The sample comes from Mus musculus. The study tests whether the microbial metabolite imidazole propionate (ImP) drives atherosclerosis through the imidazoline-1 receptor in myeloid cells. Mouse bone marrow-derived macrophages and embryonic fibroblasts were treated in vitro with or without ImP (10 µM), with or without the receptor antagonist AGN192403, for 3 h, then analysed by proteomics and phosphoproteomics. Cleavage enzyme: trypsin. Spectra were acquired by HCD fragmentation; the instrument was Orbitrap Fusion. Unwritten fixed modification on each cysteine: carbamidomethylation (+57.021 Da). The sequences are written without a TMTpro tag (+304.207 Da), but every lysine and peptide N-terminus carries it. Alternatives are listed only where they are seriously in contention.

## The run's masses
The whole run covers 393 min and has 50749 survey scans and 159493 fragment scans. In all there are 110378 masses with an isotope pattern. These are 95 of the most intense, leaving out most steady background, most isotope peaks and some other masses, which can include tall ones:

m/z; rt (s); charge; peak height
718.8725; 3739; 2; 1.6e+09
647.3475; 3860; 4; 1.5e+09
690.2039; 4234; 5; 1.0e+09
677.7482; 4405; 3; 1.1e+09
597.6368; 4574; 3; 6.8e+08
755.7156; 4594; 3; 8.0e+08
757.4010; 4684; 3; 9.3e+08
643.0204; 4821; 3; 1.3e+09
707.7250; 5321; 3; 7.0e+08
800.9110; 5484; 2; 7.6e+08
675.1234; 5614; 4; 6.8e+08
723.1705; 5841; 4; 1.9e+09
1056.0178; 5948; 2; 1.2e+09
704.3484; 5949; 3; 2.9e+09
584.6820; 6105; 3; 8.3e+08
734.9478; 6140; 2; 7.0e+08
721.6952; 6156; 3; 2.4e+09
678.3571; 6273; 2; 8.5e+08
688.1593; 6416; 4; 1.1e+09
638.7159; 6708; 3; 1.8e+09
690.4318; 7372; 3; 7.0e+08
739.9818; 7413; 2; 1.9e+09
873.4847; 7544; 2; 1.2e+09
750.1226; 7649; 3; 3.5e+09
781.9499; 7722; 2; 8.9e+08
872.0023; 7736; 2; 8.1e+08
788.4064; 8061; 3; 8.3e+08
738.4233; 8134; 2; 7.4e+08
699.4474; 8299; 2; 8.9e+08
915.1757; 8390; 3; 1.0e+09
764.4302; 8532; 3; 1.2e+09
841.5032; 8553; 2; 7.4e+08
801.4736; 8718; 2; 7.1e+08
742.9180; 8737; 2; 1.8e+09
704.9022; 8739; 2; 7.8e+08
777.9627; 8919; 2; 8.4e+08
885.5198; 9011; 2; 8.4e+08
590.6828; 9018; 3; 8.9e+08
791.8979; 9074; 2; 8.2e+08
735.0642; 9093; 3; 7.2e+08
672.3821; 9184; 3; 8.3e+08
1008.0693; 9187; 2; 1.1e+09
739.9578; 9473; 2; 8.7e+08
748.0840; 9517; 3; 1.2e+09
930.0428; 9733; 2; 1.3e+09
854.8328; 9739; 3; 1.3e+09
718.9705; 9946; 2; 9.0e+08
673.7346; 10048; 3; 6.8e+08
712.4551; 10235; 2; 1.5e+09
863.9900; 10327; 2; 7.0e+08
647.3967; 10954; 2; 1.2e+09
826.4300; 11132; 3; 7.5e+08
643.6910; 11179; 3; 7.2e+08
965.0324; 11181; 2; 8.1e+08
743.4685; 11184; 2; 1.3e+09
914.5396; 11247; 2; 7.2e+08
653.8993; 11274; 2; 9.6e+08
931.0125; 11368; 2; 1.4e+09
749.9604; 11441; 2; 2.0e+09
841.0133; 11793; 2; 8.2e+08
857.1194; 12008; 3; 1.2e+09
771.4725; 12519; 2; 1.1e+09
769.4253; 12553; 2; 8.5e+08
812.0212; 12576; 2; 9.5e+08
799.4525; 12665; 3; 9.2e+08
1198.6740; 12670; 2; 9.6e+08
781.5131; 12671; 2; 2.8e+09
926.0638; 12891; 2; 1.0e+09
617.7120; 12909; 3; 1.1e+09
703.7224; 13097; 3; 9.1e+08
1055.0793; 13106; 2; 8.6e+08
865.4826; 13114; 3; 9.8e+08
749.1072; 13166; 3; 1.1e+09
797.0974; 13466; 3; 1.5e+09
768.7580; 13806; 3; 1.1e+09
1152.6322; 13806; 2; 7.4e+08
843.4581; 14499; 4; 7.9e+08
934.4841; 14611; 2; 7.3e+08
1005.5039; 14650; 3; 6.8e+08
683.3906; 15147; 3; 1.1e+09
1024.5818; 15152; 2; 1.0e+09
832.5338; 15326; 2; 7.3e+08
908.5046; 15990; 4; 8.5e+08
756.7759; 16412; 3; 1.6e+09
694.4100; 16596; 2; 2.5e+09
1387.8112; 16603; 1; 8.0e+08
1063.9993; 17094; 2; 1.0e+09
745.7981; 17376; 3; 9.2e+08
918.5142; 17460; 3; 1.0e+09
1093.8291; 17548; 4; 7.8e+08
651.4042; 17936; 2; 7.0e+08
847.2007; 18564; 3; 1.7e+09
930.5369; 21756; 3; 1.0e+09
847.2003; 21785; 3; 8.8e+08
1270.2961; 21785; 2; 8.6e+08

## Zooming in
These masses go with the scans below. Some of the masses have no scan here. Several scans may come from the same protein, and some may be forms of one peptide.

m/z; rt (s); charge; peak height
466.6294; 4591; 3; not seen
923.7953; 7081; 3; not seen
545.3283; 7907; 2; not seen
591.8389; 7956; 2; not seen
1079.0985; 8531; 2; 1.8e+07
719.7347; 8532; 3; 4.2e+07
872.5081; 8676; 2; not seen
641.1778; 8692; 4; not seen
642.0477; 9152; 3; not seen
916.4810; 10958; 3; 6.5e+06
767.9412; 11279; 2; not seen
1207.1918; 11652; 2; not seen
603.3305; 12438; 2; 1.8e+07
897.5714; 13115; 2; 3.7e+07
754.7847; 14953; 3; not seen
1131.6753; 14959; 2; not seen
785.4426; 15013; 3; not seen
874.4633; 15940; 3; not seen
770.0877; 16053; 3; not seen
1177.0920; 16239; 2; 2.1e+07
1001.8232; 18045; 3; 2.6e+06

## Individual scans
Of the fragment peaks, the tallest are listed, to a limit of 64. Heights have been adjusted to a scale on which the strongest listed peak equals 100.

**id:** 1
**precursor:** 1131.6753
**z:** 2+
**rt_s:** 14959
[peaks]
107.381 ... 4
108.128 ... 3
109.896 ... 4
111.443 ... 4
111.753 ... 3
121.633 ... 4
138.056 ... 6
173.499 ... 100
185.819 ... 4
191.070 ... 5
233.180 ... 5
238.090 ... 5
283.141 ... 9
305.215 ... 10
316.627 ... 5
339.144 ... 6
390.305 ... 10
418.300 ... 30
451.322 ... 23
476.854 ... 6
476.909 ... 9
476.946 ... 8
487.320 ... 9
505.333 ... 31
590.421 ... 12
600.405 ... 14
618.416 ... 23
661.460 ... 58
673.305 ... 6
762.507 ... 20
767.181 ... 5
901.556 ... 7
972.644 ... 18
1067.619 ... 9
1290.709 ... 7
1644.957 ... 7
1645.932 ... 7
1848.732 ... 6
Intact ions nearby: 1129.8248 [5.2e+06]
Matches:
- ISLPGQMTGTPITPLK 0.90
Source protein: Golgi reassembly-stacking protein 2 (Gorasp2, Q99JX3)
Peak assignments: 283.141 -> internal PGQ | 305.215 -> cleaved tag | 390.305 -> a1 | 418.300 -> b1 | 451.322 -> y1 | 487.320 -> b2-H2O | 505.333 -> b2 | 590.421 -> a3 | 600.405 -> b3-H2O | 618.416 -> b3 | 661.460 -> y3 | 762.507 -> y4 | 972.644 -> y6 | 1290.709 -> b10

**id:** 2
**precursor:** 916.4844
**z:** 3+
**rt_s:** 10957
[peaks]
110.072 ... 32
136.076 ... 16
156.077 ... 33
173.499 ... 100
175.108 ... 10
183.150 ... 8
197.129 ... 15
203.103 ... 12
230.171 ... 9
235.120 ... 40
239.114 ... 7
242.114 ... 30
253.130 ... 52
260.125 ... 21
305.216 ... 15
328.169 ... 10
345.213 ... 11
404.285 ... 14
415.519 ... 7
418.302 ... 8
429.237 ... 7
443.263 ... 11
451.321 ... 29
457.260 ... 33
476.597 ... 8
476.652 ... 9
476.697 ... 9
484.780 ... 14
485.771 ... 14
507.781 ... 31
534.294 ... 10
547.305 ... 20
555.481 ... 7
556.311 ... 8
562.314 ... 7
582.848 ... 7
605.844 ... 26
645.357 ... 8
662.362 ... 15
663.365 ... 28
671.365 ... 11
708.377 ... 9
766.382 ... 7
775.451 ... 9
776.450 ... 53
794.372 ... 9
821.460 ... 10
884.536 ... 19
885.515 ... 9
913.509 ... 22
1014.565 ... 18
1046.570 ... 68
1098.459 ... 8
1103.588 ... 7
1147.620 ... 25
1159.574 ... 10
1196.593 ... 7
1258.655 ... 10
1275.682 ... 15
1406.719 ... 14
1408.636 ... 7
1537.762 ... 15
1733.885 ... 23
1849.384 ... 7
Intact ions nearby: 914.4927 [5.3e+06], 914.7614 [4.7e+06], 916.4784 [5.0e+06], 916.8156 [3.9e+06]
Matches:
- EQTLHTPVMMQTPQLTSTIMR 0.90
Source protein: Cohesin subunit SA-2 (Stag2, O35638)
Peak assignments: 110.072 -> Imm-H | 197.129 -> internal PV | 239.114 -> internal HT | 305.216 -> cleaved tag | 328.169 -> internal PVM | 457.260 -> b5^2 | 507.781 -> b6^2 | 547.305 -> b7-H2O^2 | 556.311 -> b7^2 | 562.314 -> b2 | 605.844 -> b8^2 | 645.357 -> b3-H2O | 662.362 -> b9-H2O^2 | 663.365 -> b3 | 671.365 -> b9^2 | 708.377 -> y6 | 776.450 -> b4 | 821.460 -> y7 | 885.515 -> a5 | 913.509 -> b5 | 1014.565 -> b6 | 1046.570 -> y9 | 1147.620 -> y10 | 1258.655 -> y11-NH3 | 1275.682 -> y11 | 1406.719 -> y12 | 1537.762 -> y13 | 1733.885 -> y15

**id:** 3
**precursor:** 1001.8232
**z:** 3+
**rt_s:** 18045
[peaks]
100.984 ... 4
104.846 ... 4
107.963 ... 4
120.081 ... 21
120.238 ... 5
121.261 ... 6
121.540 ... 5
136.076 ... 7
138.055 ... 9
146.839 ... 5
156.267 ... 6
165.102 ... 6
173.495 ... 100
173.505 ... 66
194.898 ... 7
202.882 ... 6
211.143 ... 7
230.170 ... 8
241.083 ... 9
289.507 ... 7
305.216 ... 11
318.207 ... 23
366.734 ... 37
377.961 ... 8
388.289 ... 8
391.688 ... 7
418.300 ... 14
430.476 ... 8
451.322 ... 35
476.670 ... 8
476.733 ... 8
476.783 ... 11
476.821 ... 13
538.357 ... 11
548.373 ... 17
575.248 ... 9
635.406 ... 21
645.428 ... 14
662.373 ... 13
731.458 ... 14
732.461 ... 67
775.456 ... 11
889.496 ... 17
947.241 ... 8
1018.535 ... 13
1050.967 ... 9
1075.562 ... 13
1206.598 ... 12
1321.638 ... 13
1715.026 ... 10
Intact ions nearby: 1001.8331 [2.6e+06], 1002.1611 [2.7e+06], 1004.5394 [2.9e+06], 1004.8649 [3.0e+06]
Matches:
- IEDLNEGMDFDTMDIDLPPSK 0.90
Source protein: Cohesin subunit SA-2 (Stag2, O35638)
Peak assignments: 120.081 -> Imm-F | 211.143 -> internal LP | 305.216 -> cleaved tag | 318.207 -> y3^2 | 366.734 -> y4^2 | 418.300 -> b1 | 451.322 -> y1 | 538.357 -> y2 | 635.406 -> y3 | 662.373 -> b3 | 732.461 -> y4 | 775.456 -> b4 | 889.496 -> b5 | 1018.535 -> b6 | 1075.562 -> b7 | 1206.598 -> b8 | 1321.638 -> b9

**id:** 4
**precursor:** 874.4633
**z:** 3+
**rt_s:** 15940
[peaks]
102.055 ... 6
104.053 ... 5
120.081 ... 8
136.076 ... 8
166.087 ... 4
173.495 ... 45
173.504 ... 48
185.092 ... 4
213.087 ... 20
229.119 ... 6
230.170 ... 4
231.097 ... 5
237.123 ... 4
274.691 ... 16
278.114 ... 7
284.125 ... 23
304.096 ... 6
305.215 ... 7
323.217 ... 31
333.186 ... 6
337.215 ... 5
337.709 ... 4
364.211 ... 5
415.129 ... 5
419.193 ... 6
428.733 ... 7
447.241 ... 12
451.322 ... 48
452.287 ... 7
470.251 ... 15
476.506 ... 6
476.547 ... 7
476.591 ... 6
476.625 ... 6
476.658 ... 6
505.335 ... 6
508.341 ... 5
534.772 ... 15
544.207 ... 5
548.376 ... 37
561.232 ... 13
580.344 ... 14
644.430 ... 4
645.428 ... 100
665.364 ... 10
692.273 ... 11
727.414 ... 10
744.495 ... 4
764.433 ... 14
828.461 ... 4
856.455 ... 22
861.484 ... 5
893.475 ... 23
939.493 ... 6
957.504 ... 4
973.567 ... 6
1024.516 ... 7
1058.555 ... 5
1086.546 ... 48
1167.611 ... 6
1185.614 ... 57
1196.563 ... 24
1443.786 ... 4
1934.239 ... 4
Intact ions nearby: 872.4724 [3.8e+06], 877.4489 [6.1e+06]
Matches:
- FQFETEVPDAYNMVPPK with an M+1 precursor 0.90
Source protein: NEDD8-conjugating enzyme UBE2F (Ube2f, Q9CY34)
Peak assignments: 102.055 -> Imm-E | 104.053 -> Imm-M | 120.081 -> Imm-F | 136.076 -> Imm-Y | 185.092 -> internal PD-CO | 213.087 -> internal PD | 229.119 -> internal EV | 231.097 -> internal ET | 274.691 -> y2^2 | 278.114 -> internal YN | 284.125 -> internal PDA | 305.215 -> cleaved tag | 323.217 -> y3^2 | 451.322 -> y1 | 452.287 -> b1 | 548.376 -> y2 | 561.232 -> internal PDAYN | 580.344 -> b2 | 645.428 -> y3 | 692.273 -> internal PDAYNM | 727.414 -> b3 | 744.495 -> y4 | 828.461 -> a4 | 856.455 -> b4 | 939.493 -> b5-H2O | 957.504 -> b5 | 1058.555 -> a6 | 1086.546 -> b6 | 1167.611 -> b7-H2O | 1185.614 -> b7

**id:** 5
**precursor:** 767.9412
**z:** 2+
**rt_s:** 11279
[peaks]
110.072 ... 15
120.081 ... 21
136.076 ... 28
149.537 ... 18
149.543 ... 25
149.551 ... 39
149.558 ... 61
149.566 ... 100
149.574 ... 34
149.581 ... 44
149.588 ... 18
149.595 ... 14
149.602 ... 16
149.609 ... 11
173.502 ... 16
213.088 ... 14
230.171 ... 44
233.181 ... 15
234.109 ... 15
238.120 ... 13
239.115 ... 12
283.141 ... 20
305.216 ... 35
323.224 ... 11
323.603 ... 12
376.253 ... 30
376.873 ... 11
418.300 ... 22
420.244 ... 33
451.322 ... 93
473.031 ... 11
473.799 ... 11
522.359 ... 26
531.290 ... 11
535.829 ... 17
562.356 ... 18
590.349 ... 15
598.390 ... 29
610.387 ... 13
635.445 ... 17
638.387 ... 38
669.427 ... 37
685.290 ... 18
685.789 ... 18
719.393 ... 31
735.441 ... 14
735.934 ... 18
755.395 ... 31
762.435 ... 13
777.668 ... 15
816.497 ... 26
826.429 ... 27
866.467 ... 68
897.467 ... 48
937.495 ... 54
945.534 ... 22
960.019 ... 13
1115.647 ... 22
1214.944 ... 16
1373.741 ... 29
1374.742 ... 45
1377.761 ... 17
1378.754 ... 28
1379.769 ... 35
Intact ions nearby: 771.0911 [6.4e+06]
Matches:
- DGIEFAFK 0.99
Source protein: Cohesin subunit SA-2 (Stag2, O35638) (or a close relative)
Peak assignments: 120.081 -> Imm-F | 305.216 -> cleaved tag | 420.244 -> b1 | 451.322 -> y1 | 562.356 -> a3 | 590.349 -> b3 | 598.390 -> y2 | 669.427 -> y3 | 719.393 -> b4 | 816.497 -> y4 | 866.467 -> b5 | 937.495 -> b6 | 945.534 -> y5 | 1115.647 -> y7

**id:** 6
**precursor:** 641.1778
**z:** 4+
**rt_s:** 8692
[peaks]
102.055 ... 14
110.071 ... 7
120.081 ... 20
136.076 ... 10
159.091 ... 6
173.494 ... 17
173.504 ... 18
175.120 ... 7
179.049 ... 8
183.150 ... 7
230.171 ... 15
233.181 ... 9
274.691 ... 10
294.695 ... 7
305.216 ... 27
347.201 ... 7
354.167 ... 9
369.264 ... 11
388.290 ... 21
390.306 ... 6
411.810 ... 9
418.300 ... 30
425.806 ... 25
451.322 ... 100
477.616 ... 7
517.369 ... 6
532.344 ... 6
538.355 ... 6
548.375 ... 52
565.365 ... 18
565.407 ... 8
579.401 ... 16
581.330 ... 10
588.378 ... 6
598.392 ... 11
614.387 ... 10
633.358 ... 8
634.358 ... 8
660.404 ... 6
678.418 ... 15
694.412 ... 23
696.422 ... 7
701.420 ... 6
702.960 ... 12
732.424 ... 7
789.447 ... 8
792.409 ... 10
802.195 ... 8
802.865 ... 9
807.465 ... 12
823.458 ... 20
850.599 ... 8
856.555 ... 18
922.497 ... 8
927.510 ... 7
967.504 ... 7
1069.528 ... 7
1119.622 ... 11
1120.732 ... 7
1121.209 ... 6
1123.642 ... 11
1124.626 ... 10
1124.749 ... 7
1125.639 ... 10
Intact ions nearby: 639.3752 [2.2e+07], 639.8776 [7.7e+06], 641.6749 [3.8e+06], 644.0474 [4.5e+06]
Matches:
- KLPPLPVVEKPK 0.90
Source protein: Double-stranded RNA-binding protein Staufen homolog 2 (Stau2, Q8CJ67)
Peak assignments: 102.055 -> Imm-E | 274.691 -> y2^2 | 305.216 -> cleaved tag | 369.264 -> b1^2 | 425.806 -> b2^2 | 451.322 -> y1 | 548.375 -> y2 | 579.401 -> b5^2 | 702.960 -> y7^2 | 850.599 -> b2 | 856.555 -> y10^2

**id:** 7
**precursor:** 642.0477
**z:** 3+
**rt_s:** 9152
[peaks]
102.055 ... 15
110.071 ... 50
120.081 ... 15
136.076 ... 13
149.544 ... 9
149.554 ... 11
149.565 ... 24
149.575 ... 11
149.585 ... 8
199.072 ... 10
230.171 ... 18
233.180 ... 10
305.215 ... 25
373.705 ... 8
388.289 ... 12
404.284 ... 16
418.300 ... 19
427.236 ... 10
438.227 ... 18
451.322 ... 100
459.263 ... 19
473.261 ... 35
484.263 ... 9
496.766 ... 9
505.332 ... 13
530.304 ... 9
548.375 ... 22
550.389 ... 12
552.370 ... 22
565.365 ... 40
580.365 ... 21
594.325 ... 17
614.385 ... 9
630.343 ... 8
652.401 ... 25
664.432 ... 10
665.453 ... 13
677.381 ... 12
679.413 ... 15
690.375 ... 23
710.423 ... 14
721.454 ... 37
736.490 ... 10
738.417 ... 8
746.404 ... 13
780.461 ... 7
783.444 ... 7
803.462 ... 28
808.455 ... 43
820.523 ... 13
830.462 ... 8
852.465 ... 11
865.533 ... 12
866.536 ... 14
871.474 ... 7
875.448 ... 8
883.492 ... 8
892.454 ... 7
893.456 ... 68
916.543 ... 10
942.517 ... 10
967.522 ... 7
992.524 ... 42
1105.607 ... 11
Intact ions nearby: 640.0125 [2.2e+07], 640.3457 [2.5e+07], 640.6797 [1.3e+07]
Matches:
- LFNEHIEALTK with an M+1 precursor 0.90
- QQELIQGICVK 0.05
The evidence is split between these peptides.
Peak assignments, taking the likeliest candidate: 102.055 -> Imm-E | 110.071 -> Imm-H | 120.081 -> Imm-F | 305.215 -> cleaved tag | 418.300 -> b1 | 451.322 -> y1 | 473.261 -> b5^2 | 552.370 -> y2 | 565.365 -> b2 | 594.325 -> b7^2 | 665.453 -> y3 | 677.381 -> b9-H2O^2 | 679.413 -> b3 | 736.490 -> y4 | 780.461 -> a4 | 808.455 -> b4 | 865.533 -> y5 | 866.536 -> y5 iso1
Probable co-eluting peptide: IDSGSEVIVGVNK, charge 3, m/z 642.38; its peaks: 664.432 -> y3 | 721.454 -> y4 | 820.523 -> y5 | 893.456 -> b6 | 992.524 -> b7 | 1105.607 -> b8

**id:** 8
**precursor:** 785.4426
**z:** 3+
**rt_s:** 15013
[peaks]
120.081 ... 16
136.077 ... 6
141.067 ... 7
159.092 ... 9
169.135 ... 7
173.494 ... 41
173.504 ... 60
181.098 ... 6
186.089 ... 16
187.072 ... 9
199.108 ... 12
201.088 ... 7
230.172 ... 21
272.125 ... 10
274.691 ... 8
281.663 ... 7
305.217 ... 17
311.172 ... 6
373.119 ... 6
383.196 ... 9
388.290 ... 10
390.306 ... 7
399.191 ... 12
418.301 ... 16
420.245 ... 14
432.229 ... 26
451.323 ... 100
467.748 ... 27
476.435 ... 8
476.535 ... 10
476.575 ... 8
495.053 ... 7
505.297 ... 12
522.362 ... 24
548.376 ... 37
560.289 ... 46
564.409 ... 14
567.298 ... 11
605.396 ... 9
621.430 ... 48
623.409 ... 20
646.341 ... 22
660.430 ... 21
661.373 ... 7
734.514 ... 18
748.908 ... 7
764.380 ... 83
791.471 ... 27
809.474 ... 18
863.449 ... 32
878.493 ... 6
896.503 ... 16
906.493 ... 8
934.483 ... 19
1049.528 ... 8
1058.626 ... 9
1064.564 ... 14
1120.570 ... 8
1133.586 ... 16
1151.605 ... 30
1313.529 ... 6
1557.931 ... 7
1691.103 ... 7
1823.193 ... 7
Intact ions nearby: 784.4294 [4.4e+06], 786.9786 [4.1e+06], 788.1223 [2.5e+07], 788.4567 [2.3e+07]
Matches:
- ELLMN(+0.98)GTSPTAEAIGLK 0.98
Source protein: Double-stranded RNA-binding protein Staufen homolog 2 (Stau2, Q8CJ67)
Peak assignments: 272.125 -> internal AEA | 305.217 -> cleaved tag | 399.191 -> internal PTAE | 451.323 -> y1 | 564.409 -> y2 | 621.430 -> y3 | 660.430 -> b3 | 734.514 -> y4 | 791.471 -> b4 | 906.493 -> b5 | 1064.564 -> b7 | 1133.586 -> b8-H2O | 1151.605 -> b8

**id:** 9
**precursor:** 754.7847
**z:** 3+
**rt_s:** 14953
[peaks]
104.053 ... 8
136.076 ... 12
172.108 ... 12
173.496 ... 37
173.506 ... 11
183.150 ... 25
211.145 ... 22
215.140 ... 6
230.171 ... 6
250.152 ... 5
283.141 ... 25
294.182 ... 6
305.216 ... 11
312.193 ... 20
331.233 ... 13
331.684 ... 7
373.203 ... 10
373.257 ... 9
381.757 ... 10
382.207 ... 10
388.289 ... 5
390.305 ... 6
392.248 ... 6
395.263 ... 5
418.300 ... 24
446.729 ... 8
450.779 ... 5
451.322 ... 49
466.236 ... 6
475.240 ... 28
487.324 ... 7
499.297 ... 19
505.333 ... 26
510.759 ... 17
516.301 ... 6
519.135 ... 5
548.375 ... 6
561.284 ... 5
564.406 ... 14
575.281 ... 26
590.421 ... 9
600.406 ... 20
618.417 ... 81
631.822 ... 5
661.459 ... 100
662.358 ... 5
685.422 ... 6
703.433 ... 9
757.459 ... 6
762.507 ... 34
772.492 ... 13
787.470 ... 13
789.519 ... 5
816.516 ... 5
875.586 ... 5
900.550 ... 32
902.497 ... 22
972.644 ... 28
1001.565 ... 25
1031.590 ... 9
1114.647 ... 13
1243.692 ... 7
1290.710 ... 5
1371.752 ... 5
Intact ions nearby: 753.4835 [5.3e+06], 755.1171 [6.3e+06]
Same neutral mass as scan 1, at another charge and at about the same time. Recurring here: that scan's b1, b2, b3, b10, y1, y3, y4 and y6.
Matches:
- ISLPGQMTGTPITPLK 0.99
Source protein: Golgi reassembly-stacking protein 2 (Gorasp2, Q99JX3)
Peak assignments: 104.053 -> Imm-M | 183.150 -> internal LP-CO | 211.145 -> internal LP | 215.140 -> internal IT | 283.141 -> internal PGQ | 294.182 -> internal TPI-H2O | 305.216 -> cleaved tag | 312.193 -> internal TPI | 331.233 -> y3^2 | 381.757 -> y4^2 | 390.305 -> a1 | 418.300 -> b1 | 451.322 -> y1 | 487.324 -> b2-H2O | 505.333 -> b2 | 564.406 -> y2 | 590.421 -> a3 | 600.406 -> b3-H2O | 618.417 -> b3 | 661.459 -> y3 | 762.507 -> y4 | 772.492 -> b5 | 875.586 -> y5 | 900.550 -> b6 | 972.644 -> y6 | 1031.590 -> b7 | 1290.710 -> b10
Probable co-eluting peptide: GHYTEGAELVDSVLDVVR, charge 3, m/z 755.07; its peaks: 373.257 -> y3 | 499.297 -> b2 | 662.358 -> b3 | 787.470 -> y7 | 902.497 -> y8 | 1001.565 -> y9 | 1114.647 -> y10 | 1243.692 -> y11 | 1371.752 -> y13

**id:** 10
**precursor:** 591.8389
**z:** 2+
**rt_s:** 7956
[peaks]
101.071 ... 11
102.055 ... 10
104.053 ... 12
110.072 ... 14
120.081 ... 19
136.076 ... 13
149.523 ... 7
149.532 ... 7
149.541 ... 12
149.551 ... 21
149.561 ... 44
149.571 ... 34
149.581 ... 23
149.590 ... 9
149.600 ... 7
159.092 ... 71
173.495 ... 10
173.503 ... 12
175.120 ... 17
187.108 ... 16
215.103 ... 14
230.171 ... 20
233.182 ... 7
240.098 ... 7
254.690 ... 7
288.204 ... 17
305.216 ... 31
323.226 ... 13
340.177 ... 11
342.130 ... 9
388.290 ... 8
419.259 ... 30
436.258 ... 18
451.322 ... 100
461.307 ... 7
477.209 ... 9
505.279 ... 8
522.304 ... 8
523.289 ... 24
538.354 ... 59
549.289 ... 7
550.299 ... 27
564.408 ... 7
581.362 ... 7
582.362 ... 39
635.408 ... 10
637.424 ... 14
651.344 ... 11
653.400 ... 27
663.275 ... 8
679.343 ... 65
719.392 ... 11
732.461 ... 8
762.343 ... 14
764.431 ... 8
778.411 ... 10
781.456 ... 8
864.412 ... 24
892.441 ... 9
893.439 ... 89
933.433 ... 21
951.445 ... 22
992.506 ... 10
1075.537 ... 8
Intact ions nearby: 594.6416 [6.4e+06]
Matches: not identified
A peptide near this m/z would explain some peaks: NMEVDVQAMK, charge 3, m/z 591.66; its peaks: 451.322 -> y1 | 550.299 -> b2 | 582.362 -> y2 | 653.400 -> y3 | 679.343 -> b3 | 778.411 -> b4 | 781.456 -> y4 | 893.439 -> b5 | 992.506 -> b6

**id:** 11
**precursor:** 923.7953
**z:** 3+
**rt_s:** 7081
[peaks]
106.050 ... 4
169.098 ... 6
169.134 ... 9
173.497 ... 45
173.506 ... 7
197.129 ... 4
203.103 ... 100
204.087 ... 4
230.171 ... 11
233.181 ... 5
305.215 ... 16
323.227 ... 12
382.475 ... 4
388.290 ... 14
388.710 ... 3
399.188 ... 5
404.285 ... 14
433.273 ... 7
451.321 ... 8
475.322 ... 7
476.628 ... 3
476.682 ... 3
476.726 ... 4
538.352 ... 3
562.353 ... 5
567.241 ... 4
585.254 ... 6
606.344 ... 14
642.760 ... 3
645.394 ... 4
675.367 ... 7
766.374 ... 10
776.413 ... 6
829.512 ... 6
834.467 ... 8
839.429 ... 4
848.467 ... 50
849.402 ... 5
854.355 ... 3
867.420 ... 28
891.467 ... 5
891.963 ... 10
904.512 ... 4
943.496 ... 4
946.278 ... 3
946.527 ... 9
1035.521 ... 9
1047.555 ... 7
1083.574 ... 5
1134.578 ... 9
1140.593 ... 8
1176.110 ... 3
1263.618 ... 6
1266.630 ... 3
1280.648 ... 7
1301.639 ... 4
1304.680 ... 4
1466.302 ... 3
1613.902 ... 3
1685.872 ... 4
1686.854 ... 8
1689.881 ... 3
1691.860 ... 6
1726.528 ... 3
Matches:
- VSDCTPAVEKPVSDADASEPS 0.99
Source protein: Golgi reassembly-stacking protein 2 (Gorasp2, Q99JX3)
Peak assignments: 106.050 -> y1 | 169.098 -> internal PA | 169.134 -> internal PV-CO | 197.129 -> internal PV | 203.103 -> y2 | 305.215 -> cleaved tag | 399.188 -> internal PVSD | 404.285 -> b1 | 562.353 -> internal EK | 585.254 -> internal PVSDAD | 606.344 -> b3 | 766.374 -> b4 | 829.512 -> internal PAVEK | 839.429 -> a5 | 848.467 -> b10^2 | 849.402 -> b5-H2O | 867.420 -> b5 | 946.527 -> b12^2 | 1035.521 -> b7 | 1047.555 -> b14^2 | 1134.578 -> b8 | 1140.593 -> b16^2 | 1176.110 -> b17^2 | 1263.618 -> b9

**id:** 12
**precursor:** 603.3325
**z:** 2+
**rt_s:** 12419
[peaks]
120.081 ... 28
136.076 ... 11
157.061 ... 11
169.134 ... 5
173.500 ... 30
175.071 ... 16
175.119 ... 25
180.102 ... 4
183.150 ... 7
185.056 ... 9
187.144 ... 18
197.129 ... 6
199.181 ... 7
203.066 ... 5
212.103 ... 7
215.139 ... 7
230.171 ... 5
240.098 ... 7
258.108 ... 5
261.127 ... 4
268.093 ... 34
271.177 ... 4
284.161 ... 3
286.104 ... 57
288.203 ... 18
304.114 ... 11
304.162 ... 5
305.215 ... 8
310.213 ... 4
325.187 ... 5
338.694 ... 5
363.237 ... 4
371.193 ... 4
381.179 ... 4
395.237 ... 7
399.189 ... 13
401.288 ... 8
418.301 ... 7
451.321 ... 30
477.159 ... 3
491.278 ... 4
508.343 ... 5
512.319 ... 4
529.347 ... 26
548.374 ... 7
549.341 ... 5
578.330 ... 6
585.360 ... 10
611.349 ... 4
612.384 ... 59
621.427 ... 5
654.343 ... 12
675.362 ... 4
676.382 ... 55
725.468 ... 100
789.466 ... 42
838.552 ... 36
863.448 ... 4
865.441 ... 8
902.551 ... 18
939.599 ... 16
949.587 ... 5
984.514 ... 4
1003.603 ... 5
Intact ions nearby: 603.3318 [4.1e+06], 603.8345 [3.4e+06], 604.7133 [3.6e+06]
Matches: unassigned

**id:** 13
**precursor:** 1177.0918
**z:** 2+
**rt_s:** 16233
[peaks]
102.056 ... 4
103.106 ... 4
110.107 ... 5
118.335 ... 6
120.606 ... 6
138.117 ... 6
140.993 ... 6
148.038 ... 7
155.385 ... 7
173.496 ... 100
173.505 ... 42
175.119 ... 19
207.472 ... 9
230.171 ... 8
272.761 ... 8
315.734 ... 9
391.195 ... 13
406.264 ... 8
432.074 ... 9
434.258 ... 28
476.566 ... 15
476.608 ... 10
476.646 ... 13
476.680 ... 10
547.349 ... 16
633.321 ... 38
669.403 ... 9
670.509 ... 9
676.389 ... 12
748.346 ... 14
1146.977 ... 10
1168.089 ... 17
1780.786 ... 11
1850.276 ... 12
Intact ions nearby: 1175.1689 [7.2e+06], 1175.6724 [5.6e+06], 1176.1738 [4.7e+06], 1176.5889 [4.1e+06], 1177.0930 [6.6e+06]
Matches: unidentified

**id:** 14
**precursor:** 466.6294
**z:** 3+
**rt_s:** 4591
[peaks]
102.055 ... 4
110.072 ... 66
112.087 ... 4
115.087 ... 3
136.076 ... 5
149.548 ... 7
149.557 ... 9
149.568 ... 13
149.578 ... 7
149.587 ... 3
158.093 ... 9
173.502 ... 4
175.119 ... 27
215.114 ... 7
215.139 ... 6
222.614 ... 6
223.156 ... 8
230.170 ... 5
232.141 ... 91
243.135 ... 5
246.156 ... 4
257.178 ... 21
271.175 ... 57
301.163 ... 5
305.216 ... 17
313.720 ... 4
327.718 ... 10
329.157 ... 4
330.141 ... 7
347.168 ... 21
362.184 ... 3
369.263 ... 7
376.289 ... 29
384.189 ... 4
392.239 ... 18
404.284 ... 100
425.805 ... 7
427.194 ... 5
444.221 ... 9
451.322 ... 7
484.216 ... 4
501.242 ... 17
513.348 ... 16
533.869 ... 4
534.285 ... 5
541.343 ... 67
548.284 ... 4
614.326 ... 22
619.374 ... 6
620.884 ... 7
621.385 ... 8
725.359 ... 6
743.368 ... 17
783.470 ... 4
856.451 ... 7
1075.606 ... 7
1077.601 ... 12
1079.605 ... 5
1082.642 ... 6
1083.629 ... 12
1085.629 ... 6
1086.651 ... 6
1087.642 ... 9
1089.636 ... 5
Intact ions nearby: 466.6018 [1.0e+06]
Matches: none found
A peptide near this m/z would explain some peaks: VHIEIGPDGR, charge 3, m/z 466.27; its peaks: 175.119 -> y1 | 232.141 -> y2 | 347.168 -> y3 | 444.221 -> y4 | 501.242 -> y5 | 541.343 -> b2 | 614.326 -> y6 | 743.368 -> y7 | 783.470 -> b4 | 856.451 -> y8

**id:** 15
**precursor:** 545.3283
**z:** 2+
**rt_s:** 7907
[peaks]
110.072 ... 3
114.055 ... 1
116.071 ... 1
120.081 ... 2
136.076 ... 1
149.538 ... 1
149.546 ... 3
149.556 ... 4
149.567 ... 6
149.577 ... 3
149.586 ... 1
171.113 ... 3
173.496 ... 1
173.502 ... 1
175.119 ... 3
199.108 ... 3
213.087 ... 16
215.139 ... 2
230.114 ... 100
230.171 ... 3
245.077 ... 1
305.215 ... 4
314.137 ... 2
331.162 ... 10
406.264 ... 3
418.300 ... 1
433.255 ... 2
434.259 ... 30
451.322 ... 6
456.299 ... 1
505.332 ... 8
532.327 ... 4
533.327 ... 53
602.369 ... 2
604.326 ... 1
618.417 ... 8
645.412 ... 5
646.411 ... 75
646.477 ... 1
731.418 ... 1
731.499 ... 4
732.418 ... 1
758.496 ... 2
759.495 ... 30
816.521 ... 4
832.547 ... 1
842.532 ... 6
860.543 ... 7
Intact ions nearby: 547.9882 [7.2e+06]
Matches:
- EVIITPN 0.95
Source protein: Golgi reassembly-stacking protein 2 (Gorasp2, Q99JX3)
Peak assignments: 171.113 -> internal TP-CO | 199.108 -> internal TP | 213.087 -> y2-NH3 | 215.139 -> internal IT | 230.114 -> y2 | 305.215 -> cleaved tag | 314.137 -> y3-NH3 | 331.162 -> y3 | 406.264 -> a1 | 434.259 -> b1 | 505.332 -> a2 | 533.327 -> b2 | 618.417 -> a3 | 646.411 -> b3 | 731.499 -> a4 | 759.495 -> b4 | 832.547 -> a5 | 842.532 -> b5-H2O | 860.543 -> b5

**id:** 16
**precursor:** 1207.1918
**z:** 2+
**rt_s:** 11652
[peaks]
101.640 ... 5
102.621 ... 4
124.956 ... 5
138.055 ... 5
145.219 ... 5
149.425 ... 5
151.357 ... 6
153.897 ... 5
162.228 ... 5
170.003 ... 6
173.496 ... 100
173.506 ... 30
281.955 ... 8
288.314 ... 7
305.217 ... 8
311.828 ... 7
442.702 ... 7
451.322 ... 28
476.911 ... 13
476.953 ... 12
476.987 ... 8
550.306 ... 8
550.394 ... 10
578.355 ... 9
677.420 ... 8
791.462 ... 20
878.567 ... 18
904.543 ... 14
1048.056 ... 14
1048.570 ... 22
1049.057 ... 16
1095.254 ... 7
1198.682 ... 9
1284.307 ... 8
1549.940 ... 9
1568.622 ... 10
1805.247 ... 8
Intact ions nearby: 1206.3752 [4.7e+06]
Matches:
- ATTVNIGSISTADGSALVK 0.90
Source protein: Exosome complex component RRP43 (Exosc8, Q9D753)
Peak assignments: 305.217 -> cleaved tag | 451.322 -> y1 | 550.394 -> y2 | 578.355 -> b3 | 677.420 -> b4 | 791.462 -> b5 | 878.567 -> y6 | 904.543 -> b6 | 1198.682 -> prec-NH3^2

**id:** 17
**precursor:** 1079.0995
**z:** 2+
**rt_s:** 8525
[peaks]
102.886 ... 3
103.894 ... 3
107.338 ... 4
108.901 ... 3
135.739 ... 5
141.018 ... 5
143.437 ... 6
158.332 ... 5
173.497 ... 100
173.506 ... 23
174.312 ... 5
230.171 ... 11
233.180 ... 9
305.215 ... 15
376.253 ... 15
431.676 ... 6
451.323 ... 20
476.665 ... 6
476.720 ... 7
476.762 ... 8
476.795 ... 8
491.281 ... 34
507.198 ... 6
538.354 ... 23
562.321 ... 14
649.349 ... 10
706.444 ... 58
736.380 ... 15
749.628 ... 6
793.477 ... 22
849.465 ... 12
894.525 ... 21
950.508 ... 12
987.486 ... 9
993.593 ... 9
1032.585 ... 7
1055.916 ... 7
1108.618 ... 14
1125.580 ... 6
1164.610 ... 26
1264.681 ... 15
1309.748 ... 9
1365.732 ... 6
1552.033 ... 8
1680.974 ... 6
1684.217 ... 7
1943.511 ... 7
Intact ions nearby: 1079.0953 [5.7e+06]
Matches:
- ADASSLTVDVTSPASK 0.99
Source protein: Golgi reassembly-stacking protein 2 (Gorasp2, Q99JX3)
Peak assignments: 305.215 -> cleaved tag | 376.253 -> b1 | 451.323 -> y1 | 491.281 -> b2 | 538.354 -> y2 | 562.321 -> b3 | 649.349 -> b4 | 706.444 -> y4 | 736.380 -> b5 | 793.477 -> y5 | 849.465 -> b6 | 894.525 -> y6 | 950.508 -> b7 | 993.593 -> y7 | 1108.618 -> y8 | 1164.610 -> b9

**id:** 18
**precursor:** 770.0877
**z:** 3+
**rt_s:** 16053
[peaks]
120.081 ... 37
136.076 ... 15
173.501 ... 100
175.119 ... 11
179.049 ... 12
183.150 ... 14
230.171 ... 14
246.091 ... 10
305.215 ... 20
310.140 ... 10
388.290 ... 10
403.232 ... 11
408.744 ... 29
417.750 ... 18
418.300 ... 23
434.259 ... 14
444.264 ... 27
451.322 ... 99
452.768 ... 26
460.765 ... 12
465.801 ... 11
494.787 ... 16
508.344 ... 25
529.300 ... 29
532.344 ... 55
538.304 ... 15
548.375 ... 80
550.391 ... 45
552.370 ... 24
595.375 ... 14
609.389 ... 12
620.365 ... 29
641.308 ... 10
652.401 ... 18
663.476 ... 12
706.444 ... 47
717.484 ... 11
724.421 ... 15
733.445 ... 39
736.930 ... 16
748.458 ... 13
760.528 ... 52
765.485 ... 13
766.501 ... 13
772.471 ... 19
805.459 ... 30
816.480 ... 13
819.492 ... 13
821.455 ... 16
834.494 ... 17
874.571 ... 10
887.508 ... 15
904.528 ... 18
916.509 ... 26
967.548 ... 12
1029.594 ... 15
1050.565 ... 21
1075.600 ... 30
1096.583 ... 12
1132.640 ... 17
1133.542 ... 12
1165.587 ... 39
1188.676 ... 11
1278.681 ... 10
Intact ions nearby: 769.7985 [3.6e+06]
Matches: unknown

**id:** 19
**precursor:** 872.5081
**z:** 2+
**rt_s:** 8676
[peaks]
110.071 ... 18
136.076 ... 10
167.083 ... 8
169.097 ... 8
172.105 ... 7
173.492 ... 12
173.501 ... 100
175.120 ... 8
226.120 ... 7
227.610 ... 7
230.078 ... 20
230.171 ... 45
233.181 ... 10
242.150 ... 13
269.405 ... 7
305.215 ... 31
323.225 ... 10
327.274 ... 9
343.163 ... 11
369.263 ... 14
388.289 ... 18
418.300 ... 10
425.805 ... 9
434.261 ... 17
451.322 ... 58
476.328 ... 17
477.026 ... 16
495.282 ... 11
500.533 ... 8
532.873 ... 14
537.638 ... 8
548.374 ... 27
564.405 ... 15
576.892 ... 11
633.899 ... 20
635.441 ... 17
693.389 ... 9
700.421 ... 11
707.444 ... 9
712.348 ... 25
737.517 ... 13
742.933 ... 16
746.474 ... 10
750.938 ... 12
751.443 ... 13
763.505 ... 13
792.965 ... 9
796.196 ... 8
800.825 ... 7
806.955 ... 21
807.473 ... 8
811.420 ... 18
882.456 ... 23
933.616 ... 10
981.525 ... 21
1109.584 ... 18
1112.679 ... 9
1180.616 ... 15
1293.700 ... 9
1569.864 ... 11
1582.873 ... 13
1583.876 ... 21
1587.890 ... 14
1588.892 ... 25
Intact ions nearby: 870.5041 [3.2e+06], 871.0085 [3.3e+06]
Matches:
- EYDVAVQAIK 0.99
Source protein: Cohesin subunit SA-2 (Stag2, O35638)
Peak assignments: 136.076 -> Imm-Y | 305.215 -> cleaved tag | 434.261 -> b1 | 451.322 -> y1 | 564.405 -> y2 | 635.441 -> y3 | 712.348 -> b3 | 746.474 -> y4-NH3 | 763.505 -> y4 | 811.420 -> b4 | 882.456 -> b5 | 933.616 -> y6 | 981.525 -> b6 | 1109.584 -> b7 | 1180.616 -> b8 | 1293.700 -> b9

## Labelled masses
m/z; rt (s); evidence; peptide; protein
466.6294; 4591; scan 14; unassigned; -
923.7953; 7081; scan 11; VSDCTPAVEKPVSDADASEPS; Gorasp2
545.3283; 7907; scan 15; EVIITPN; Gorasp2
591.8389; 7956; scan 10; unassigned; -
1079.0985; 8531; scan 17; ADASSLTVDVTSPASK; Gorasp2
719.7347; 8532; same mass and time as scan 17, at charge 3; ADASSLTVDVTSPASK; Gorasp2
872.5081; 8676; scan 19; EYDVAVQAIK; Stag2
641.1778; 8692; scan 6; KLPPLPVVEKPK; Stau2
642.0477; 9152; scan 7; LFNEHIEALTK with an M+1 precursor; -
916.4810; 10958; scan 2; EQTLHTPVMMQTPQLTSTIMR; Stag2
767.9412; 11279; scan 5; DGIEFAFK; Stag2 (or a close relative)
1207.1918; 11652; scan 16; ATTVNIGSISTADGSALVK; Exosc8
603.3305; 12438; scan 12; unassigned; -
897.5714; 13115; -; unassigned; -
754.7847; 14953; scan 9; ISLPGQMTGTPITPLK; Gorasp2
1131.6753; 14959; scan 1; ISLPGQMTGTPITPLK; Gorasp2
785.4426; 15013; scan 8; ELLMN(+0.98)GTSPTAEAIGLK; Stau2
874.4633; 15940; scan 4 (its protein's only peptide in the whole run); FQFETEVPDAYNMVPPK with an M+1 precursor; Ube2f (rests on one peptide)
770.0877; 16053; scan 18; unassigned; -
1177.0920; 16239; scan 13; unassigned; -
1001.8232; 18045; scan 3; IEDLNEGMDFDTMDIDLPPSK; Stag2

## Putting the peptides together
- Scans 1, 9, 11, 15 and 17: 4 peptides of Golgi reassembly-stacking protein 2 (Gorasp2, Q99JX3). These scans cover residues 175-181, 213-228, 407-422 and 431-451 of its 451 residues.
- Scans 2, 3, 5 and 19: 4 peptides of Cohesin subunit SA-2 (Stag2, O35638). These scans cover residues 383-392, 976-983, 1107-1127 and 1182-1202 of its 1231 residues. 1 of the peptides could also come from a close relative.
- Scans 6 and 8: 2 peptides of Double-stranded RNA-binding protein Staufen homolog 2 (Stau2, Q8CJ67). These scans cover residues 274-285 and 467-483 of its 570 residues.